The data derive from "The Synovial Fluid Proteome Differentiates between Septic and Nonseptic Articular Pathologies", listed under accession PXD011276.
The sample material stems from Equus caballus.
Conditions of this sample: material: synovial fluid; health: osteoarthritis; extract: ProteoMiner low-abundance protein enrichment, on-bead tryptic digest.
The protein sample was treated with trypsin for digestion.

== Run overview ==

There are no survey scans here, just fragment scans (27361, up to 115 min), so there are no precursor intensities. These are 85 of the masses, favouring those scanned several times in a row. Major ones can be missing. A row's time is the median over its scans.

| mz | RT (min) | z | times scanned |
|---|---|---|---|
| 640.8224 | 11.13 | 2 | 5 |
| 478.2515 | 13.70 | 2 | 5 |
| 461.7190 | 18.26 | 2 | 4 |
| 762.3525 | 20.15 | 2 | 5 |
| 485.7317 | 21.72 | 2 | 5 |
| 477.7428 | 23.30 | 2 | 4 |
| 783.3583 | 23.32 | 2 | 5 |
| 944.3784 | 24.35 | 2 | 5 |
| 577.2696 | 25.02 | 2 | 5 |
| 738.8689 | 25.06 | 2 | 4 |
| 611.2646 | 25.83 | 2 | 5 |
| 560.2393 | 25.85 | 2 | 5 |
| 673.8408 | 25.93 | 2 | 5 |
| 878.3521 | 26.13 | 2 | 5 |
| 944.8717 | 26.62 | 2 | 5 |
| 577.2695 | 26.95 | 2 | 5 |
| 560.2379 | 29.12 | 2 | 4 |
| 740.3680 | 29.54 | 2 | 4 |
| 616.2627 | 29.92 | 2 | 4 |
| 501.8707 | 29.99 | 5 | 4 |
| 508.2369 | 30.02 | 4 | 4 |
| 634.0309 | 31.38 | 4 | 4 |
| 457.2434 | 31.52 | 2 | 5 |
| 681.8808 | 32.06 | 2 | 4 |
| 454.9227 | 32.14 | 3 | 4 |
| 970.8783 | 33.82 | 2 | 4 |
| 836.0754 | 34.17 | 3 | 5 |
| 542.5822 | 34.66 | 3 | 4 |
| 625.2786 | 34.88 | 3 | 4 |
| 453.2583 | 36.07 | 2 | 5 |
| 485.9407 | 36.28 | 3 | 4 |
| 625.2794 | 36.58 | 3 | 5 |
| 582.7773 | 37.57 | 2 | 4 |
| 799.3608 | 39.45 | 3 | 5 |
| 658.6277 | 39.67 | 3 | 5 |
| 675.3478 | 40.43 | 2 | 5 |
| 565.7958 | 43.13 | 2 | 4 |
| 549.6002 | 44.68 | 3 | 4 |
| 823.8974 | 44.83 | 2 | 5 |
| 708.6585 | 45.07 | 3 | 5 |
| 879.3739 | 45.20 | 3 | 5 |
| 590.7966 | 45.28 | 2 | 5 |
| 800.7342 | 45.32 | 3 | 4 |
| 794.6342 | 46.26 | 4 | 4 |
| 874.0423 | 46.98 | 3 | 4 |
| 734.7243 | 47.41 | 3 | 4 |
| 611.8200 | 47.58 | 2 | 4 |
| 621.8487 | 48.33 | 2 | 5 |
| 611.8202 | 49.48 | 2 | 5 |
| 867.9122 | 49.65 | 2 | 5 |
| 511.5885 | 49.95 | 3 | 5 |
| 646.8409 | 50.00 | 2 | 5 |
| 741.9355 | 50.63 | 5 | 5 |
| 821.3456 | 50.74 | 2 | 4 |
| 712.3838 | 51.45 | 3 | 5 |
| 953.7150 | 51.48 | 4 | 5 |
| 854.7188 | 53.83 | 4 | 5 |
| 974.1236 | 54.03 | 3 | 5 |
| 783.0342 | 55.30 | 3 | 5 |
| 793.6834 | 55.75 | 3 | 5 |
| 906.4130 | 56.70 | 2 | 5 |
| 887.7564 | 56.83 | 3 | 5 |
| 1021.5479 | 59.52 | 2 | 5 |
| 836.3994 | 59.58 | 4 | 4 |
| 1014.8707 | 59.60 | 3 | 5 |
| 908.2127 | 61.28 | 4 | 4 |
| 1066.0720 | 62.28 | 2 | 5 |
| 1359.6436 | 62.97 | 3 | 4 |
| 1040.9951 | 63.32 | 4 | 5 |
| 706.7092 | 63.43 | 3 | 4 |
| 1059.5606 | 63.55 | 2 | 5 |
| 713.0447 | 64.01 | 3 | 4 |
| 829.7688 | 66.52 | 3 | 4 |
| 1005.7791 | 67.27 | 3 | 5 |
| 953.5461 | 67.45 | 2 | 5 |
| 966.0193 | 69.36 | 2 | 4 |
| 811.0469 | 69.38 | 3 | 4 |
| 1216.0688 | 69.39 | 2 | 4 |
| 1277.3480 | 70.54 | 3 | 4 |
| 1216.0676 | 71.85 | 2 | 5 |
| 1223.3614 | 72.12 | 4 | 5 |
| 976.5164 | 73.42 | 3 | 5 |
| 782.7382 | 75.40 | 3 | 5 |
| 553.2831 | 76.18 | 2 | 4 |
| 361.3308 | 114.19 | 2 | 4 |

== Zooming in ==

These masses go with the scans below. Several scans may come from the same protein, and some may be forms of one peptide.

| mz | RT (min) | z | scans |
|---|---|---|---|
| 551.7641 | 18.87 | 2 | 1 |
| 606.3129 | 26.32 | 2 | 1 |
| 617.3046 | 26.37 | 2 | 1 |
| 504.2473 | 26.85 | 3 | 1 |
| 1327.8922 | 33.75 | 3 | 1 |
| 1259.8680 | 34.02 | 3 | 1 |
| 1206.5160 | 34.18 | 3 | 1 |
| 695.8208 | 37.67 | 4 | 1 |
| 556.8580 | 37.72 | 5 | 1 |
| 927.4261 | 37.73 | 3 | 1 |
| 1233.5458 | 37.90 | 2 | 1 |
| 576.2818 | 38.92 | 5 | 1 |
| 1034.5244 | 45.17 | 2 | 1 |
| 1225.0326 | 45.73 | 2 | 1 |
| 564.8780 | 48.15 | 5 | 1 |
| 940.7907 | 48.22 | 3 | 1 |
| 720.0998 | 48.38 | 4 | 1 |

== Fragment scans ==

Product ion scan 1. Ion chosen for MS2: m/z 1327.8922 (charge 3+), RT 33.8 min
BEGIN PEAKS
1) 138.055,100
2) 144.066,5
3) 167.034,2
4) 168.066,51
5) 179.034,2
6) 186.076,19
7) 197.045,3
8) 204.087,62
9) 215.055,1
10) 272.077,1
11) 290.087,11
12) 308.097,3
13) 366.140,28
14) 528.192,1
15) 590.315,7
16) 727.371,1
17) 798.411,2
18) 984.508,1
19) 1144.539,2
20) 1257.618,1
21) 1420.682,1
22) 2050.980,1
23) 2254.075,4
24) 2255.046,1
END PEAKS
Sequence: SSLN(+1929.67)QTYIC(+57.02)SVAHPASSTK with an M+1 precursor - 90%
Fragment matches:
* 590.32 = y6
* 727.37 = y7
* 798.41 = y8
* 984.51 = y10
* 1144.54 = y11
* 1257.62 = y12
* 1420.68 = y13
* 138.06 = ox HexNAc fragment
* 144.07 = ox HexNAc fragment
* 168.07 = ox HexNAc-2H2O
* 186.08 = ox HexNAc-H2O
* 204.09 = ox HexNAc
* 290.09 = ox NeuGc-H2O
* 308.10 = ox NeuGc
* 366.14 = ox HexHexNAc
* 528.19 = ox Hex2HexNAc
* 2050.98 = Y0
* 2254.08 = Y1

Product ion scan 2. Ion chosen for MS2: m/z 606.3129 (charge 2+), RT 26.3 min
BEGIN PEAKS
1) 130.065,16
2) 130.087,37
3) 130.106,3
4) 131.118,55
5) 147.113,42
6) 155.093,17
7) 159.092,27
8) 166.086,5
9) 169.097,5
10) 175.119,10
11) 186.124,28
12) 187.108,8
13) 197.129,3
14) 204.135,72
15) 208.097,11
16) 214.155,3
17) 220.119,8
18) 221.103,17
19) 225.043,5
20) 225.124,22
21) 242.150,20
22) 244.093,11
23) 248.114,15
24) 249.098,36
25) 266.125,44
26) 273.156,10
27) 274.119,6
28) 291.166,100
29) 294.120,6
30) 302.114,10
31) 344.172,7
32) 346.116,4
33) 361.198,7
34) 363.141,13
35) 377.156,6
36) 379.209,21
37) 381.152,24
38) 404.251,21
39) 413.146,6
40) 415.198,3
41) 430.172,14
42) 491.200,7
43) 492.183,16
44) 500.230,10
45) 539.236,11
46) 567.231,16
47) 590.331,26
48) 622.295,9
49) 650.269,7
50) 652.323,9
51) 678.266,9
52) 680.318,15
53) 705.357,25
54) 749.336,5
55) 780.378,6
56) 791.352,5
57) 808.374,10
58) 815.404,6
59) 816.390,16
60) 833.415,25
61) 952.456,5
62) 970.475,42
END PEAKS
Sequence: IQHQDWLSGK - 99%
Fragment matches:
* 147.11 = y1
* 204.14 = y2
* 291.17 = y3
* 404.25 = y4
* 590.33 = y5
* 705.36 = y6
* 833.42 = y7
* 970.48 = y8
* 242.15 = b2
* 379.21 = b3
* 622.30 = b5
* 808.37 = b6
* 130.09 = y1-NH3
* 186.12 = y2-H2O
* 187.11 = y2-NH3
* 273.16 = y3-H2O
* 815.40 = y7-H2O
* 816.39 = y7-NH3
* 952.46 = y8-H2O
* 225.12 = b2-NH3
* 361.20 = b3-H2O
* 791.35 = b6-NH3
* 214.16 = a2
* 780.38 = a6
* 244.09 = int(QD)
* 266.13 = int(QH)
* 274.12 = int(DW-CO)
* 302.11 = int(DW)
* 381.15 = int(HQD)
* 415.20 = int(DWL)
* 430.17 = int(QDW)
* 567.23 = int(HQDW)
* 159.09 = immonium W

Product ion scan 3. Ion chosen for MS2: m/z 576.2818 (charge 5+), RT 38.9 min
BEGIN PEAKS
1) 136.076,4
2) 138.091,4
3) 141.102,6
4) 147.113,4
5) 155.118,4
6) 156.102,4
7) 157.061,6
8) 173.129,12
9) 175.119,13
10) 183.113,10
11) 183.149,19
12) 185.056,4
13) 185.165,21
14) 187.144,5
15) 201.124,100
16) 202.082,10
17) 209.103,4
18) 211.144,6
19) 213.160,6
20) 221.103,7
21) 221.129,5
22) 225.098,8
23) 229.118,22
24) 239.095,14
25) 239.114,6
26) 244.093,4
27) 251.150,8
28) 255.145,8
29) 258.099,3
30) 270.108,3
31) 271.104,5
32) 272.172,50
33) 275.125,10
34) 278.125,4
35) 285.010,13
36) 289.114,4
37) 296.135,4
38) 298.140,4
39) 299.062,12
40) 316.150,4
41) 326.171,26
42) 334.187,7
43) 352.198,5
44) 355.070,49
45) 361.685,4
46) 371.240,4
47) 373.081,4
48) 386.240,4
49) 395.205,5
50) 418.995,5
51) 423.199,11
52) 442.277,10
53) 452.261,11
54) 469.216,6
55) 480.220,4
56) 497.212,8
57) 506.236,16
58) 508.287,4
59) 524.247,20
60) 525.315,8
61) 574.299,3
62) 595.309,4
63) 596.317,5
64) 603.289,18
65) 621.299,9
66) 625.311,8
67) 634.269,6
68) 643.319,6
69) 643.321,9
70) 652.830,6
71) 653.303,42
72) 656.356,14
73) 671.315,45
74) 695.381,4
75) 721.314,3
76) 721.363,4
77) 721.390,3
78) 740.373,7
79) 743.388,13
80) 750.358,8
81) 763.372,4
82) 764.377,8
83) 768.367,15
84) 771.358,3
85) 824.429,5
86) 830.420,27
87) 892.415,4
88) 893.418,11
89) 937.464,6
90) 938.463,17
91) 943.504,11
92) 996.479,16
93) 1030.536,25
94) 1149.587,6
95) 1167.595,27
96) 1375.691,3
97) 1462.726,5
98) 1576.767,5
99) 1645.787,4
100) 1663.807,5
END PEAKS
Sequence: no confident match

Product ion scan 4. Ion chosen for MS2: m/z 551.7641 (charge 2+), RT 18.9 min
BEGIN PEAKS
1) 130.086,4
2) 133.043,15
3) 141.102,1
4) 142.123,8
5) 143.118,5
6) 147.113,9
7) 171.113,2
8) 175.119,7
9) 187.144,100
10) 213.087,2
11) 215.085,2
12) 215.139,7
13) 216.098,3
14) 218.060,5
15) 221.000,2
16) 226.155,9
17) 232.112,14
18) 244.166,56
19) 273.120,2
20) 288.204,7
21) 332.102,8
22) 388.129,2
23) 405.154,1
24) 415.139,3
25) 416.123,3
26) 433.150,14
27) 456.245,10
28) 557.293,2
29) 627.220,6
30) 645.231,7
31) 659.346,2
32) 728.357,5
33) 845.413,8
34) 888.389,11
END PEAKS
Sequence: TIC(+57.02)GNTPDPK - 99%
Fragment matches:
* 147.11 = y1
* 244.17 = y2
* 456.25 = y4
* 557.29 = y5
* 728.36 = y7
* 888.39 = y8
* 215.14 = b2
* 130.09 = y1-NH3
* 226.16 = y2-H2O
* 187.14 = a2
* 213.09 = int(PD)
* 216.10 = int(NT)
* 218.06 = int(C(+57.02)G)
* 273.12 = int(GNT)
* 332.10 = int(C(+57.02)GN)
* 433.15 = int(C(+57.02)GNT)
* 133.04 = immonium C(cam)

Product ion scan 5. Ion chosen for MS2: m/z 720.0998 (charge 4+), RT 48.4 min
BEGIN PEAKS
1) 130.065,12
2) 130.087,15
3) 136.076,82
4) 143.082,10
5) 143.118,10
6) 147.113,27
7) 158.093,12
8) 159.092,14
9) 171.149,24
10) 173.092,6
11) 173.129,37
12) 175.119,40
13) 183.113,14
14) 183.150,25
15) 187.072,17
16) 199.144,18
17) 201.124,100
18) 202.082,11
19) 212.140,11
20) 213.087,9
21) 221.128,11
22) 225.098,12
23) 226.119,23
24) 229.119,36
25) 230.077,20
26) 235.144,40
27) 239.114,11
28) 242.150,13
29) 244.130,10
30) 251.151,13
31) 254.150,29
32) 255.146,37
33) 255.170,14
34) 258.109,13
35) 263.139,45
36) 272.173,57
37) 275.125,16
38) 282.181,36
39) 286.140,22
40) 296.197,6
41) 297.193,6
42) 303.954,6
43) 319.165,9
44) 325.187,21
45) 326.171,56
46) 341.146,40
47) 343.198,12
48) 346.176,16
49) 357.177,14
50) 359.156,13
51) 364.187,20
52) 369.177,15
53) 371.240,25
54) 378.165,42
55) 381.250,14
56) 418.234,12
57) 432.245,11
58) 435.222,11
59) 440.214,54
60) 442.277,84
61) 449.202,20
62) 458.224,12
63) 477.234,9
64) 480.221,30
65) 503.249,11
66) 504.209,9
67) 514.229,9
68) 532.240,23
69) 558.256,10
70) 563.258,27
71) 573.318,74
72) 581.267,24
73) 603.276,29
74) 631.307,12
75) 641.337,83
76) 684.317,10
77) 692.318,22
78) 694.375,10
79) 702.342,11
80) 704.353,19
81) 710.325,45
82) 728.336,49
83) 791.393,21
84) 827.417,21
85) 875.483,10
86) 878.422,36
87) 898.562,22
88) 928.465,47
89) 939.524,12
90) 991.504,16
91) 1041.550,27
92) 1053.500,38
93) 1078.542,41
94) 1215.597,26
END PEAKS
Sequence: (+57.02)-GDIHTFPLDLSNSAHHSLSSMMAVPR - 70% / none of these - 30%
Fragment matches:
* 175.12 = y1
* 272.17 = y2
* 371.24 = y3
* 442.28 = y4
* 573.32 = y5
* 704.35 = y6
* 791.39 = y7
* 878.42 = y8
* 991.50 = y9
* 1078.54 = y10
* 1215.60 = y11
* 230.08 = b2
* 480.22 = b4
* 581.27 = b5
* 728.34 = b6
* 1053.50 = b9
* 158.09 = y1-NH3
* 255.15 = y2-NH3
* 563.26 = b5-H2O
* 710.33 = b6-H2O
* 202.08 = a2
* 326.17 = int(PLD)
* 346.18 = int(TFP)

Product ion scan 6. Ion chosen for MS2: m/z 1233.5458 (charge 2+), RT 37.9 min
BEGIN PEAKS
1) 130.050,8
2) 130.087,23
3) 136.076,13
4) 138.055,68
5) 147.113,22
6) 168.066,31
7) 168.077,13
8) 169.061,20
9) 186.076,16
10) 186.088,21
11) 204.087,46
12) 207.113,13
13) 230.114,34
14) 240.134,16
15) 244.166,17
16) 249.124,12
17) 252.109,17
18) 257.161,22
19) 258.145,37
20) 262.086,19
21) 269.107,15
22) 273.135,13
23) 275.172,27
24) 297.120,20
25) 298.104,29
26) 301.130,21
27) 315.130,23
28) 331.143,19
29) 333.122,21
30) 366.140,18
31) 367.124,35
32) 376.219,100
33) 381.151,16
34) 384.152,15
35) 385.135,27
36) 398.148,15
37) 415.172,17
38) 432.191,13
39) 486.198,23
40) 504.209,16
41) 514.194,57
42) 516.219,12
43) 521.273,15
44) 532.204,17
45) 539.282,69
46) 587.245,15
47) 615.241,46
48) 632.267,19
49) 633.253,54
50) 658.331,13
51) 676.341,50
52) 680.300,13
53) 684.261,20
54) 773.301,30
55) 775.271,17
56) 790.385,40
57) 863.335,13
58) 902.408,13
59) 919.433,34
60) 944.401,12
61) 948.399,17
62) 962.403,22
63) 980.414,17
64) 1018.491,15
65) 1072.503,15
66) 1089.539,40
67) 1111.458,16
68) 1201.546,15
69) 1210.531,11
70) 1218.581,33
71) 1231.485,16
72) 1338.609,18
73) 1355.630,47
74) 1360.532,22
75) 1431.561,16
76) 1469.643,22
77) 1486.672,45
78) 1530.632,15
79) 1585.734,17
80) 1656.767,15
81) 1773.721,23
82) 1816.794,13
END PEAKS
Sequence: QGESFTC(+57.02)AVMHEAVENHYTQK - 99%
Fragment matches:
* 147.11 = y1
* 275.17 = y2
* 376.22 = y3
* 539.28 = y4
* 676.34 = y5
* 790.39 = y6
* 919.43 = y7
* 1018.49 = y8
* 1089.54 = y9
* 1218.58 = y10
* 1355.63 = y11
* 1486.67 = y12
* 1585.73 = y13
* 1656.77 = y14
* 1816.79 = y15
* 186.09 = b2
* 315.13 = b3
* 980.41 = b9
* 1111.46 = b10
* 130.09 = y1-NH3
* 257.16 = y2-H2O
* 258.15 = y2-NH3
* 521.27 = y4-H2O
* 658.33 = y5-H2O
* 902.41 = y7-NH3
* 1072.50 = y9-NH3
* 1201.55 = y10-NH3
* 1338.61 = y11-NH3
* 1469.64 = y12-NH3
* 168.08 = b2-H2O
* 169.06 = b2-NH3
* 297.12 = b3-H2O
* 298.10 = b3-NH3
* 384.15 = b4-H2O
* 385.14 = b4-NH3
* 532.20 = b5-NH3
* 632.27 = b6-H2O
* 633.25 = b6-NH3
* 863.34 = b8-H2O
* 962.40 = b9-H2O
* 1231.49 = b11-NH3
* 1360.53 = b12-NH3
* 1431.56 = b13-NH3
* 1530.63 = b14-NH3
* 1773.72 = b16-NH3
* 230.11 = int(TQ)
* 249.12 = int(FT)
* 252.11 = int(NH)
* 262.09 = int(TC(+57.02))
* 269.11 = int(MH)
* 273.14 = int(HY-CO)
* 301.13 = int(HY)
* 331.14 = int(C(+57.02)AV)
* 333.12 = int(TC(+57.02)A)
* 381.15 = int(ENH)
* 398.15 = int(MHE)
* 415.17 = int(NHY)
* 432.19 = int(TC(+57.02)AV)
* 516.22 = int(NHYT)
* 136.08 = immonium Y

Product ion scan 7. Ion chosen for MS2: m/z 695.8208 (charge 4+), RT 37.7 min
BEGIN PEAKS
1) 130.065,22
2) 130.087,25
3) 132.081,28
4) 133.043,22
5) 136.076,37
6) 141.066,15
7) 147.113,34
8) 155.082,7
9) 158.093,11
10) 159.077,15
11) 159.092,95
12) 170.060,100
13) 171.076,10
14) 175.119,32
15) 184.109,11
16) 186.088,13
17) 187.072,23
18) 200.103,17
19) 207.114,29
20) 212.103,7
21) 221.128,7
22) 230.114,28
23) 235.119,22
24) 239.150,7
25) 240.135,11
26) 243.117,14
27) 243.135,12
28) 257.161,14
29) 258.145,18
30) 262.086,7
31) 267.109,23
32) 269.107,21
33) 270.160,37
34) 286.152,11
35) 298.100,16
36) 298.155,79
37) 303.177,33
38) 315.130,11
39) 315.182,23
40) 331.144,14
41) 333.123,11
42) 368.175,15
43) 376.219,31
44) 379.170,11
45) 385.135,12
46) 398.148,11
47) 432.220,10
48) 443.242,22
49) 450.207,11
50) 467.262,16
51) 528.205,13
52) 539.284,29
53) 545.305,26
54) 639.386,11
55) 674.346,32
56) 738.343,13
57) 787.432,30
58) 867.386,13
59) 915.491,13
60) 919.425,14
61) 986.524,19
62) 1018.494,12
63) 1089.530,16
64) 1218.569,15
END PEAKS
Compared with scan 6, this peptide measures about 314.18 Da heavier. The peaks in common include that scan's y1, y3, y4, y7, y8, y9 and y10.
Sequence: WKQGESFTC(+57.02)AVMHEAVENHYTQK - 90%
Fragment matches:
* 147.11 = y1
* 376.22 = y3
* 539.28 = y4
* 919.43 = y7
* 1018.49 = y8
* 1089.53 = y9
* 1218.57 = y10
* 315.18 = b2
* 158.09 = b2++
* 443.24 = b3
* 130.09 = y1-NH3
* 257.16 = y2-H2O
* 258.15 = y2-NH3
* 298.16 = b2-NH3
* 315.13 = int(QGE)
* 331.14 = int(C(+57.02)AV)
* 333.12 = int(TC(+57.02)A)
* 368.18 = int(VMH)
* 398.15 = int(MHE)
* 133.04 = immonium C(cam)
* 136.08 = immonium Y
* 159.09 = immonium W

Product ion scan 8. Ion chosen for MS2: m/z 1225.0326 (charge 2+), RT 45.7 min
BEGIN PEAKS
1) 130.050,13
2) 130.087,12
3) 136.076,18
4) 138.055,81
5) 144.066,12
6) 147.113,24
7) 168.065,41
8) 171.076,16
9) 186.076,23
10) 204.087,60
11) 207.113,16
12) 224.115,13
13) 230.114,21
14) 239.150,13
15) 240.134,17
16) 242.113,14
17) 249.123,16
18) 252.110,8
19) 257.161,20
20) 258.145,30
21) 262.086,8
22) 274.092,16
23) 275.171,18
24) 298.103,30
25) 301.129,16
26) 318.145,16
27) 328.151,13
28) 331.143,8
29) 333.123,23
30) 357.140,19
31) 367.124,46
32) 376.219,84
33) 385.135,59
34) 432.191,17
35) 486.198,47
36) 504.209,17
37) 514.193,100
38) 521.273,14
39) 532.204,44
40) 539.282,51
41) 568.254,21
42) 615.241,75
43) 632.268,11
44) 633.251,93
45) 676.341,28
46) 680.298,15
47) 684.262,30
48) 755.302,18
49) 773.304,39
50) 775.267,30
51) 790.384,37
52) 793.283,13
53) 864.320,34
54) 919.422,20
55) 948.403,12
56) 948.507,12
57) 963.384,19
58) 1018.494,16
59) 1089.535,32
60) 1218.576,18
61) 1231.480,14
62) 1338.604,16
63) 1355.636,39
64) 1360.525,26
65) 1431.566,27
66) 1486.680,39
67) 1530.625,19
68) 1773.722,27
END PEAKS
Compared with scan 6, this peptide measures about 17.03 Da lighter. The peaks in common include scan 6's y5, y6, y7, y8, y9, y10, y11 and y12. Moved by the same mass: scan 6's b3 to 298.10, b9 to 963.38.
Sequence: (-17.03)-QGESFTC(+57.02)AVMHEAVENHYTQK - 99%
Fragment matches:
* 147.11 = y1
* 275.17 = y2
* 376.22 = y3
* 539.28 = y4
* 676.34 = y5
* 790.38 = y6
* 919.42 = y7
* 1018.49 = y8
* 1089.54 = y9
* 1218.58 = y10
* 1355.64 = y11
* 1486.68 = y12
* 298.10 = b3
* 385.14 = b4
* 532.20 = b5
* 633.25 = b6
* 793.28 = b7
* 864.32 = b8
* 963.38 = b9
* 1231.48 = b11
* 1360.53 = b12
* 1431.57 = b13
* 1530.63 = b14
* 1773.72 = b16
* 130.09 = y1-NH3
* 257.16 = y2-H2O
* 258.15 = y2-NH3
* 521.27 = y4-H2O
* 1338.60 = y11-NH3
* 367.12 = b4-H2O
* 514.19 = b5-H2O
* 615.24 = b6-H2O
* 775.27 = b7-H2O
* 357.14 = a4
* 504.21 = a5
* 224.12 = int(NH-CO)
* 230.11 = int(TQ)
* 249.12 = int(FT)
* 252.11 = int(NH)
* 262.09 = int(TC(+57.02))
* 301.13 = int(HY)
* 331.14 = int(C(+57.02)AV)
* 333.12 = int(TC(+57.02)A)
* 432.19 = int(TC(+57.02)AV)
* 136.08 = immonium Y

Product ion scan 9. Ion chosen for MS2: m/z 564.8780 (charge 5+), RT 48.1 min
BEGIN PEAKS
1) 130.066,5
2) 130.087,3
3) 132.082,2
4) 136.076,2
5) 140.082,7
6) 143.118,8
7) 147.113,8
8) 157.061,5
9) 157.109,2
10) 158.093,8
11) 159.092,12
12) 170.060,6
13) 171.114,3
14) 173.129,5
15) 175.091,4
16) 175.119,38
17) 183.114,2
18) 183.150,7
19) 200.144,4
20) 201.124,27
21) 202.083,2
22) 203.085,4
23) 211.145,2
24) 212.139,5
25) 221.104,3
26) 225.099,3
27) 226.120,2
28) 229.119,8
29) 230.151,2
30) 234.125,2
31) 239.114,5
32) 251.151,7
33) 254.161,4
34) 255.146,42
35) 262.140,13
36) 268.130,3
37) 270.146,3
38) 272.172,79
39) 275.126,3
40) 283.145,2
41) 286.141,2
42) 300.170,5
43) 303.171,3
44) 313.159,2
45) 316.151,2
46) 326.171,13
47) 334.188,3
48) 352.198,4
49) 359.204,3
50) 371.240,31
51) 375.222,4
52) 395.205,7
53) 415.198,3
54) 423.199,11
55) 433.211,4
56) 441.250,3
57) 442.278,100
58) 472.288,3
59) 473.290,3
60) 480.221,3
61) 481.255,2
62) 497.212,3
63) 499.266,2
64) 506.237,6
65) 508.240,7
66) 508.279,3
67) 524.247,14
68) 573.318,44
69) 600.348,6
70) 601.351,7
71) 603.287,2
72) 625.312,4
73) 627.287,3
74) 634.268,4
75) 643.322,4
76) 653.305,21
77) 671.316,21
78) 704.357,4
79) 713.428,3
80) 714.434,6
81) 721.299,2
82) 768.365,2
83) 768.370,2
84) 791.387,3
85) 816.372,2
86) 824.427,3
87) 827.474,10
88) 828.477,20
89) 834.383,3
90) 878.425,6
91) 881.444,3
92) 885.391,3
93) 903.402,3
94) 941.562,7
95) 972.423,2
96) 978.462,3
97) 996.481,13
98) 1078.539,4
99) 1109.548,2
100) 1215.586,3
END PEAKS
Sequence: GDIHTFPLDLSNSAHHSLSSMMAVPR - 99%
Fragment matches:
* 175.12 = y1
* 272.17 = y2
* 371.24 = y3
* 442.28 = y4
* 573.32 = y5
* 704.36 = y6
* 791.39 = y7
* 878.43 = y8
* 1078.54 = y10
* 286.14 = b3
* 423.20 = b4
* 524.25 = b5
* 671.32 = b6
* 768.37 = b7
* 881.44 = b8
* 996.48 = b9
* 157.11 = y1-H2O
* 158.09 = y1-NH3
* 254.16 = y2-H2O
* 255.15 = y2-NH3
* 268.13 = b3-H2O
* 506.24 = b5-H2O
* 653.31 = b6-H2O
* 978.46 = b9-H2O
* 395.21 = a4
* 643.32 = a6
* 143.12 = int(AV-CO)
* 171.11 = int(AV)
* 173.13 = int(LS-CO)
* 175.09 = int(MA-CO)
* 183.11 = int(LS-H2O)
* 183.15 = int(PL-CO)
* 201.12 = int(LS)
* 202.08 = int(SN)
* 203.09 = int(MA)
* 211.15 = int(PL)
* 221.10 = int(HT-H2O)
* 225.10 = int(HS)
* 229.12 = int(DI)
* 239.11 = int(HT)
* 251.15 = int(IH)
* 275.13 = int(HH)
* 316.15 = int(DLS)
* 326.17 = int(PLD)
* 334.19 = int(IHT-H2O)
* 352.20 = int(IHT)
* 499.27 = int(IHTF)
Further peaks fit a co-eluting peptide: WLNIQLSPR/2 at m/z 563.82, with b2 300.17, y3 359.20, y4 472.29, y5 600.35, y6 713.43, y7 827.47

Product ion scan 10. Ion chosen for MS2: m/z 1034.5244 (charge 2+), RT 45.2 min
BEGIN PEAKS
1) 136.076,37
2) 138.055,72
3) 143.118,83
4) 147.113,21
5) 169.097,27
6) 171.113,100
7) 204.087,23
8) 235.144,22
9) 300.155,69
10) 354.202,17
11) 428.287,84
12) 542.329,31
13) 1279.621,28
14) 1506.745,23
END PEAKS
Sequence: GLEYVGGIASSGSANYNPALK - 90%
Fragment matches:
* 147.11 = y1
* 428.29 = y4
* 542.33 = y5
* 1279.62 = y13
* 1506.75 = y16
* 171.11 = b2
* 300.16 = b3
* 143.12 = a2
* 169.10 = int(PA)
* 136.08 = immonium Y

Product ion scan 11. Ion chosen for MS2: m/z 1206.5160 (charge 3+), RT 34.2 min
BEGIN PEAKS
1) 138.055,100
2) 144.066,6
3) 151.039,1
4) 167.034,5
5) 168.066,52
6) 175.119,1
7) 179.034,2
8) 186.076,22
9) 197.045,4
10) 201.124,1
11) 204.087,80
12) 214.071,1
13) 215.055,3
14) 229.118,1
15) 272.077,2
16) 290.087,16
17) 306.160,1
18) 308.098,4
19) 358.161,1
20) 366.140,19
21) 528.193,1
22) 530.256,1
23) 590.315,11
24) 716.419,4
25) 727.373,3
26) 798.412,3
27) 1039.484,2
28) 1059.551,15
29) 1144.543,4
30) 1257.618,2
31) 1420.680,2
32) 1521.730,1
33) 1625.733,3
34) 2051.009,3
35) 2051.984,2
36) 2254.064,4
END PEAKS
Sequence: SSLN(+1564.54)QTYIC(+57.02)SVAHPASSTK with an M+2 precursor - 90%
Fragment matches:
* 590.32 = y6
* 727.37 = y7
* 798.41 = y8
* 1144.54 = y11
* 1257.62 = y12
* 1420.68 = y13
* 1521.73 = y14
* 530.26 = b5
* 138.06 = ox HexNAc fragment
* 144.07 = ox HexNAc fragment
* 168.07 = ox HexNAc-2H2O
* 186.08 = ox HexNAc-H2O
* 204.09 = ox HexNAc
* 290.09 = ox NeuGc-H2O
* 308.10 = ox NeuGc
* 366.14 = ox HexHexNAc
* 528.19 = ox Hex2HexNAc
* 2051.01 = Y0
* 2254.06 = Y1
* 201.12 = int(SL)

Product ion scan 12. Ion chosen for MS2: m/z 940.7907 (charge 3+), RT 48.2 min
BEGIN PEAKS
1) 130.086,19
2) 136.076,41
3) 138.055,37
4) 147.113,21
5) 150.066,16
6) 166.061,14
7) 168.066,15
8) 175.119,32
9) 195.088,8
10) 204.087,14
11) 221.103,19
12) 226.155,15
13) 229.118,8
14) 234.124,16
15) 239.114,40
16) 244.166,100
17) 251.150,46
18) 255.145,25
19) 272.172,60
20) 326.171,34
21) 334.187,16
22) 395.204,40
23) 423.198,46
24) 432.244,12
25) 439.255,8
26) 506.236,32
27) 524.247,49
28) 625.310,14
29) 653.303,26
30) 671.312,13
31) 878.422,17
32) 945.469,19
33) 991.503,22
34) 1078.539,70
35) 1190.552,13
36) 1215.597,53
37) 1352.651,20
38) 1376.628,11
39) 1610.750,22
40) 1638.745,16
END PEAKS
Same neutral mass as scan 9, at another charge and at about the same time. Recurring here: that scan's b4, b5, b6, y1, y2, y8 and y10.
Sequence: GDIHTFPLDLSNSAHHSLSSMMAVPR - 90%
Fragment matches:
* 175.12 = y1
* 272.17 = y2
* 878.42 = y8
* 991.50 = y9
* 1078.54 = y10
* 1215.60 = y11
* 1352.65 = y12
* 423.20 = b4
* 524.25 = b5
* 671.31 = b6
* 255.15 = y2-NH3
* 506.24 = b5-H2O
* 653.30 = b6-H2O
* 395.20 = a4
* 221.10 = int(HT-H2O)
* 229.12 = int(DI)
* 239.11 = int(HT)
* 251.15 = int(IH)
* 326.17 = int(PLD)
* 439.26 = int(PLDL)

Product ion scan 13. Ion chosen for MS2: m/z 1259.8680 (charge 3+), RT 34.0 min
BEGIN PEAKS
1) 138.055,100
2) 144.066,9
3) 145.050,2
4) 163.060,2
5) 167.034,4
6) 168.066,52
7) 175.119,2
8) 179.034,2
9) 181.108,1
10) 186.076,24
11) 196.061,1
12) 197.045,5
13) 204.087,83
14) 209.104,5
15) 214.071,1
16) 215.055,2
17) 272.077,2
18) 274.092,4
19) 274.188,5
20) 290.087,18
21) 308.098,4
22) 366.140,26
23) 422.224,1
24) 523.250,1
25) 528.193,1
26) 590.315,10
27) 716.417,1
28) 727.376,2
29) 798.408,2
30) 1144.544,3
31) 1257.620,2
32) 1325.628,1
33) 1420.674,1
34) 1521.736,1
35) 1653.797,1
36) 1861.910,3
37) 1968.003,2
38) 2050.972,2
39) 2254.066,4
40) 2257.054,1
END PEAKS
Sequence: SSLN(+1726.59)QTYIC(+57.02)SVAHPASSTK - 90%
Fragment matches:
* 422.22 = y4
* 590.32 = y6
* 727.38 = y7
* 798.41 = y8
* 1144.54 = y11
* 1257.62 = y12
* 1420.67 = y13
* 1521.74 = y14
* 138.06 = ox HexNAc fragment
* 144.07 = ox HexNAc fragment
* 168.07 = ox HexNAc-2H2O
* 186.08 = ox HexNAc-H2O
* 204.09 = ox HexNAc
* 290.09 = ox NeuGc-H2O
* 308.10 = ox NeuGc
* 366.14 = ox HexHexNAc
* 528.19 = ox Hex2HexNAc
* 2050.97 = Y0
* 2254.07 = Y1
* 181.11 = int(AH-CO)
* 209.10 = int(AH)

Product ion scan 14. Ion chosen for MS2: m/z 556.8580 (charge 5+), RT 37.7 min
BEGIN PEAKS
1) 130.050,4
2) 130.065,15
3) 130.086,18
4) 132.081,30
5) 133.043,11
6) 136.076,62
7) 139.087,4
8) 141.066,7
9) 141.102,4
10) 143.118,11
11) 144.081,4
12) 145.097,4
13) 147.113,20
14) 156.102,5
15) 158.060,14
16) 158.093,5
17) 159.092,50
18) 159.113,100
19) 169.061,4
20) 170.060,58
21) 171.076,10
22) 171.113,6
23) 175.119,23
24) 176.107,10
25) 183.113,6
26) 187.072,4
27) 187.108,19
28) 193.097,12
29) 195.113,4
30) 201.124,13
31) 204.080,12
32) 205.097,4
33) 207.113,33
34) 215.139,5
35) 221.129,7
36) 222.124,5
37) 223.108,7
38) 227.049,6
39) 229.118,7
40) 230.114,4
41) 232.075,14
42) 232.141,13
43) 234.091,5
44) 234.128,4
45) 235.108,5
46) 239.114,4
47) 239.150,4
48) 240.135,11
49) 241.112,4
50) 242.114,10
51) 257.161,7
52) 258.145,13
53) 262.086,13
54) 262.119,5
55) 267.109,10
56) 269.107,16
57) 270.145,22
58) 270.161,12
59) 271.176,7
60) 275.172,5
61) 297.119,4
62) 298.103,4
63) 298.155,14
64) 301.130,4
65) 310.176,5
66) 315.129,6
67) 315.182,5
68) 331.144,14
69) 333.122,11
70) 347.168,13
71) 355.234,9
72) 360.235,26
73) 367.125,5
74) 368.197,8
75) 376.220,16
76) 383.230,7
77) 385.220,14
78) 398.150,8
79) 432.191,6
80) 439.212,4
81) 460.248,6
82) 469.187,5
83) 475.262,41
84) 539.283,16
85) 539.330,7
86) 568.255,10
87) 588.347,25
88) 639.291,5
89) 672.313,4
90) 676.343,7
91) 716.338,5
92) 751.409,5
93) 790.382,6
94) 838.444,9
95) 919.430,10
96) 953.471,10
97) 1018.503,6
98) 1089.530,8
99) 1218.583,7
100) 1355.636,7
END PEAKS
The same neutral mass as scan 7, in a different charge state and at about the same time. Shared peaks include that scan's b2++, y1, y3, y4, y7, y8, y9 and y10.
Sequence: WKQGESFTC(+57.02)AVMHEAVENHYTQK - 99%
Fragment matches:
* 147.11 = y1
* 275.17 = y2
* 376.22 = y3
* 539.28 = y4
* 270.15 = y4++
* 676.34 = y5
* 790.38 = y6
* 919.43 = y7
* 1018.50 = y8
* 1089.53 = y9
* 1218.58 = y10
* 1355.64 = y11
* 315.18 = b2
* 158.09 = b2++
* 222.12 = b3++
* 716.34 = b6
* 130.09 = y1-NH3
* 257.16 = y2-H2O
* 258.15 = y2-NH3
* 298.16 = b2-NH3
* 639.29 = b11-NH3++
* 297.12 = int(QGE-H2O)
* 315.13 = int(QGE)
* 331.14 = int(C(+57.02)AV)
* 333.12 = int(TC(+57.02)A)
* 398.15 = int(MHE)
* 432.19 = int(TC(+57.02)AV)
* 439.21 = int(AVMH)
* 469.19 = int(MHEA)
* 133.04 = immonium C(cam)
* 136.08 = immonium Y
* 159.09 = immonium W

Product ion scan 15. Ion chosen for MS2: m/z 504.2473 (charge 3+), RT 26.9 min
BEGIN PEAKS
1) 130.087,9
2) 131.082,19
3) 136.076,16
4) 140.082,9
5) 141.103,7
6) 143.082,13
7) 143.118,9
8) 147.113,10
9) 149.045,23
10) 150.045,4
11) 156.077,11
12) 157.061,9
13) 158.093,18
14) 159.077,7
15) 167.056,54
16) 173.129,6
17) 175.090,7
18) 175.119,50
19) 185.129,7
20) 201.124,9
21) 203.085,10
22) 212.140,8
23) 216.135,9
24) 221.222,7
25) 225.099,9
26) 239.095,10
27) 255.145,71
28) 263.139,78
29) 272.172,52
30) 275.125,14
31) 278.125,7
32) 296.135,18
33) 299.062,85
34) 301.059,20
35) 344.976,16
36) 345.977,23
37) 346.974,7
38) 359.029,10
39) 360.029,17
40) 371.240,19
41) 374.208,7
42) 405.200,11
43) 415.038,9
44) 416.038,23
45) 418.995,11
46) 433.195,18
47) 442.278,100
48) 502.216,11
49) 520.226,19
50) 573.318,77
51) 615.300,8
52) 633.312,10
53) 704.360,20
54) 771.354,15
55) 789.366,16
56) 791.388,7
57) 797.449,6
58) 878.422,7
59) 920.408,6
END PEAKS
Against scan 12, the neutral mass is about 1309.63 Da lighter. Shared peaks include scan 12's y1, y2 and y8.
Sequence: SAHHSLSSMMAVPR - 99%
Fragment matches:
* 175.12 = y1
* 272.17 = y2
* 371.24 = y3
* 442.28 = y4
* 573.32 = y5
* 704.36 = y6
* 791.39 = y7
* 878.42 = y8
* 159.08 = b2
* 296.14 = b3
* 433.20 = b4
* 520.23 = b5
* 633.31 = b6
* 158.09 = y1-NH3
* 255.15 = y2-NH3
* 278.13 = b3-H2O
* 502.22 = b5-H2O
* 615.30 = b6-H2O
* 789.37 = b8-H2O
* 920.41 = b9-H2O
* 131.08 = a2
* 405.20 = a4
* 173.13 = int(SL-CO)
* 175.09 = int(MA-CO)
* 201.12 = int(SL)
* 203.09 = int(MA)
* 225.10 = int(HS)
* 275.13 = int(HH)

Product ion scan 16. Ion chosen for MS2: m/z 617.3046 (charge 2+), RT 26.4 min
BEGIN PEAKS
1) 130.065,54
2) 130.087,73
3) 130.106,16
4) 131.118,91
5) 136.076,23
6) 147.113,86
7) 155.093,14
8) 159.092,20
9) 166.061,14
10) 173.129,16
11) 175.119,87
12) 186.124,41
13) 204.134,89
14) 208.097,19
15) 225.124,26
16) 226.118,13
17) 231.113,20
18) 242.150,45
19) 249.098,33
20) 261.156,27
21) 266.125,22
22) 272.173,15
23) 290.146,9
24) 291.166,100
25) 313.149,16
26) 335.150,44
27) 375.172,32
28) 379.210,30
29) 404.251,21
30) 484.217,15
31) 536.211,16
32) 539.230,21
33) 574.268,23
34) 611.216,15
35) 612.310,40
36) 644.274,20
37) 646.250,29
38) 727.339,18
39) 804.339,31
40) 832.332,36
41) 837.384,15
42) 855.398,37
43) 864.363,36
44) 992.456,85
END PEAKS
Compared with scan 2, the neutral mass is about 21.98 Da heavier. Recurring here: scan 2's b2, b3, y1, y2, y3 and y4. Shifted by that mass: that scan's b5 to 644.27, y6 to 727.34, y7 to 855.40, y8 to 992.46.
Sequence: IQHQDWLSGK with a sodium ion in place of a proton (+21.982 Da) (unlocalised) - 90%
Fragment matches:
* 147.11 = y1
* 204.13 = y2
* 291.17 = y3
* 404.25 = y4
* 727.34 = y6
* 855.40 = y7
* 992.46 = y8
* 242.15 = b2
* 379.21 = b3
* 644.27 = b5
* 130.09 = y1-NH3
* 186.12 = y2-H2O
* 837.38 = y7-H2O
* 225.12 = b2-NH3
* 266.13 = int(QH)
* 159.09 = immonium W

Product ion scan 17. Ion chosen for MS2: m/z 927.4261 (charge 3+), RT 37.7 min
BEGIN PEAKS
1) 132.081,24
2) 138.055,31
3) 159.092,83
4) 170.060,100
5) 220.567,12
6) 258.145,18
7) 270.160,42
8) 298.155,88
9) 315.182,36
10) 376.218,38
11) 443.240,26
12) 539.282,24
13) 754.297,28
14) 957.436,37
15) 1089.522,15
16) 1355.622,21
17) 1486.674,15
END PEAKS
The same neutral mass as scan 7, at another charge and at about the same time. The peaks in common include that scan's b2, b3, y3, y4 and y9.
Sequence: WKQGESFTC(+57.02)AVMHEAVENHYTQK - 90%
Fragment matches:
* 376.22 = y3
* 539.28 = y4
* 1089.52 = y9
* 1355.62 = y11
* 1486.67 = y12
* 315.18 = b2
* 443.24 = b3
* 258.15 = y2-NH3
* 298.16 = b2-NH3
* 159.09 = immonium W

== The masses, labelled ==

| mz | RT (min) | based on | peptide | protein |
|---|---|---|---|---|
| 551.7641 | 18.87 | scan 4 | TIC(+57.02)GNTPDPK | IGHM |
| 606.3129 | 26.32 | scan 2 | IQHQDWLSGK | IGHM |
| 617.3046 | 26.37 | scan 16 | IQHQDWLSGK, carrying a sodium ion in place of a proton (+21.982 Da) at an undetermined site | IGHM |
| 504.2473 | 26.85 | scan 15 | SAHHSLSSMMAVPR | IGHM |
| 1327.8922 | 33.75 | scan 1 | SSLN(+1929.67)QTYIC(+57.02)SVAHPASSTK with an M+1 precursor | IGHM |
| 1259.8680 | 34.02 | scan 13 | SSLN(+1726.59)QTYIC(+57.02)SVAHPASSTK | IGHM |
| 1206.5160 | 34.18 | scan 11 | SSLN(+1564.54)QTYIC(+57.02)SVAHPASSTK with an M+2 precursor | IGHM |
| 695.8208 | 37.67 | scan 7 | WKQGESFTC(+57.02)AVMHEAVENHYTQK | IGHM |
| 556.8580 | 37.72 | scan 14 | WKQGESFTC(+57.02)AVMHEAVENHYTQK | IGHM |
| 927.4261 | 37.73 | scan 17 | WKQGESFTC(+57.02)AVMHEAVENHYTQK | IGHM |
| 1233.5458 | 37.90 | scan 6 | QGESFTC(+57.02)AVMHEAVENHYTQK | IGHM |
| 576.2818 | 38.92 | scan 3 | unknown | - |
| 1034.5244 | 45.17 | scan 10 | GLEYVGGIASSGSANYNPALK | a variant or close relative of IGHM |
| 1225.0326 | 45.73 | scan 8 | (-17.03)-QGESFTC(+57.02)AVMHEAVENHYTQK | IGHM |
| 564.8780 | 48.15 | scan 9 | GDIHTFPLDLSNSAHHSLSSMMAVPR | IGHM |
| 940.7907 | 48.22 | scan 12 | GDIHTFPLDLSNSAHHSLSSMMAVPR | IGHM |
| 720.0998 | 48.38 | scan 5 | (+57.02)-GDIHTFPLDLSNSAHHSLSSMMAVPR (uncertain) | IGHM, if the peptide is right |

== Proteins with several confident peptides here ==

- Scans 1, 2, 4, 6, 7, 8, 9, 10, 11, 12, 13, 14, 15, 16 and 17: 8 peptides of Immunoglobulin heavy constant mu (IGHM, H9GZQ9) or of its close relatives. Scan 5 may belong here too.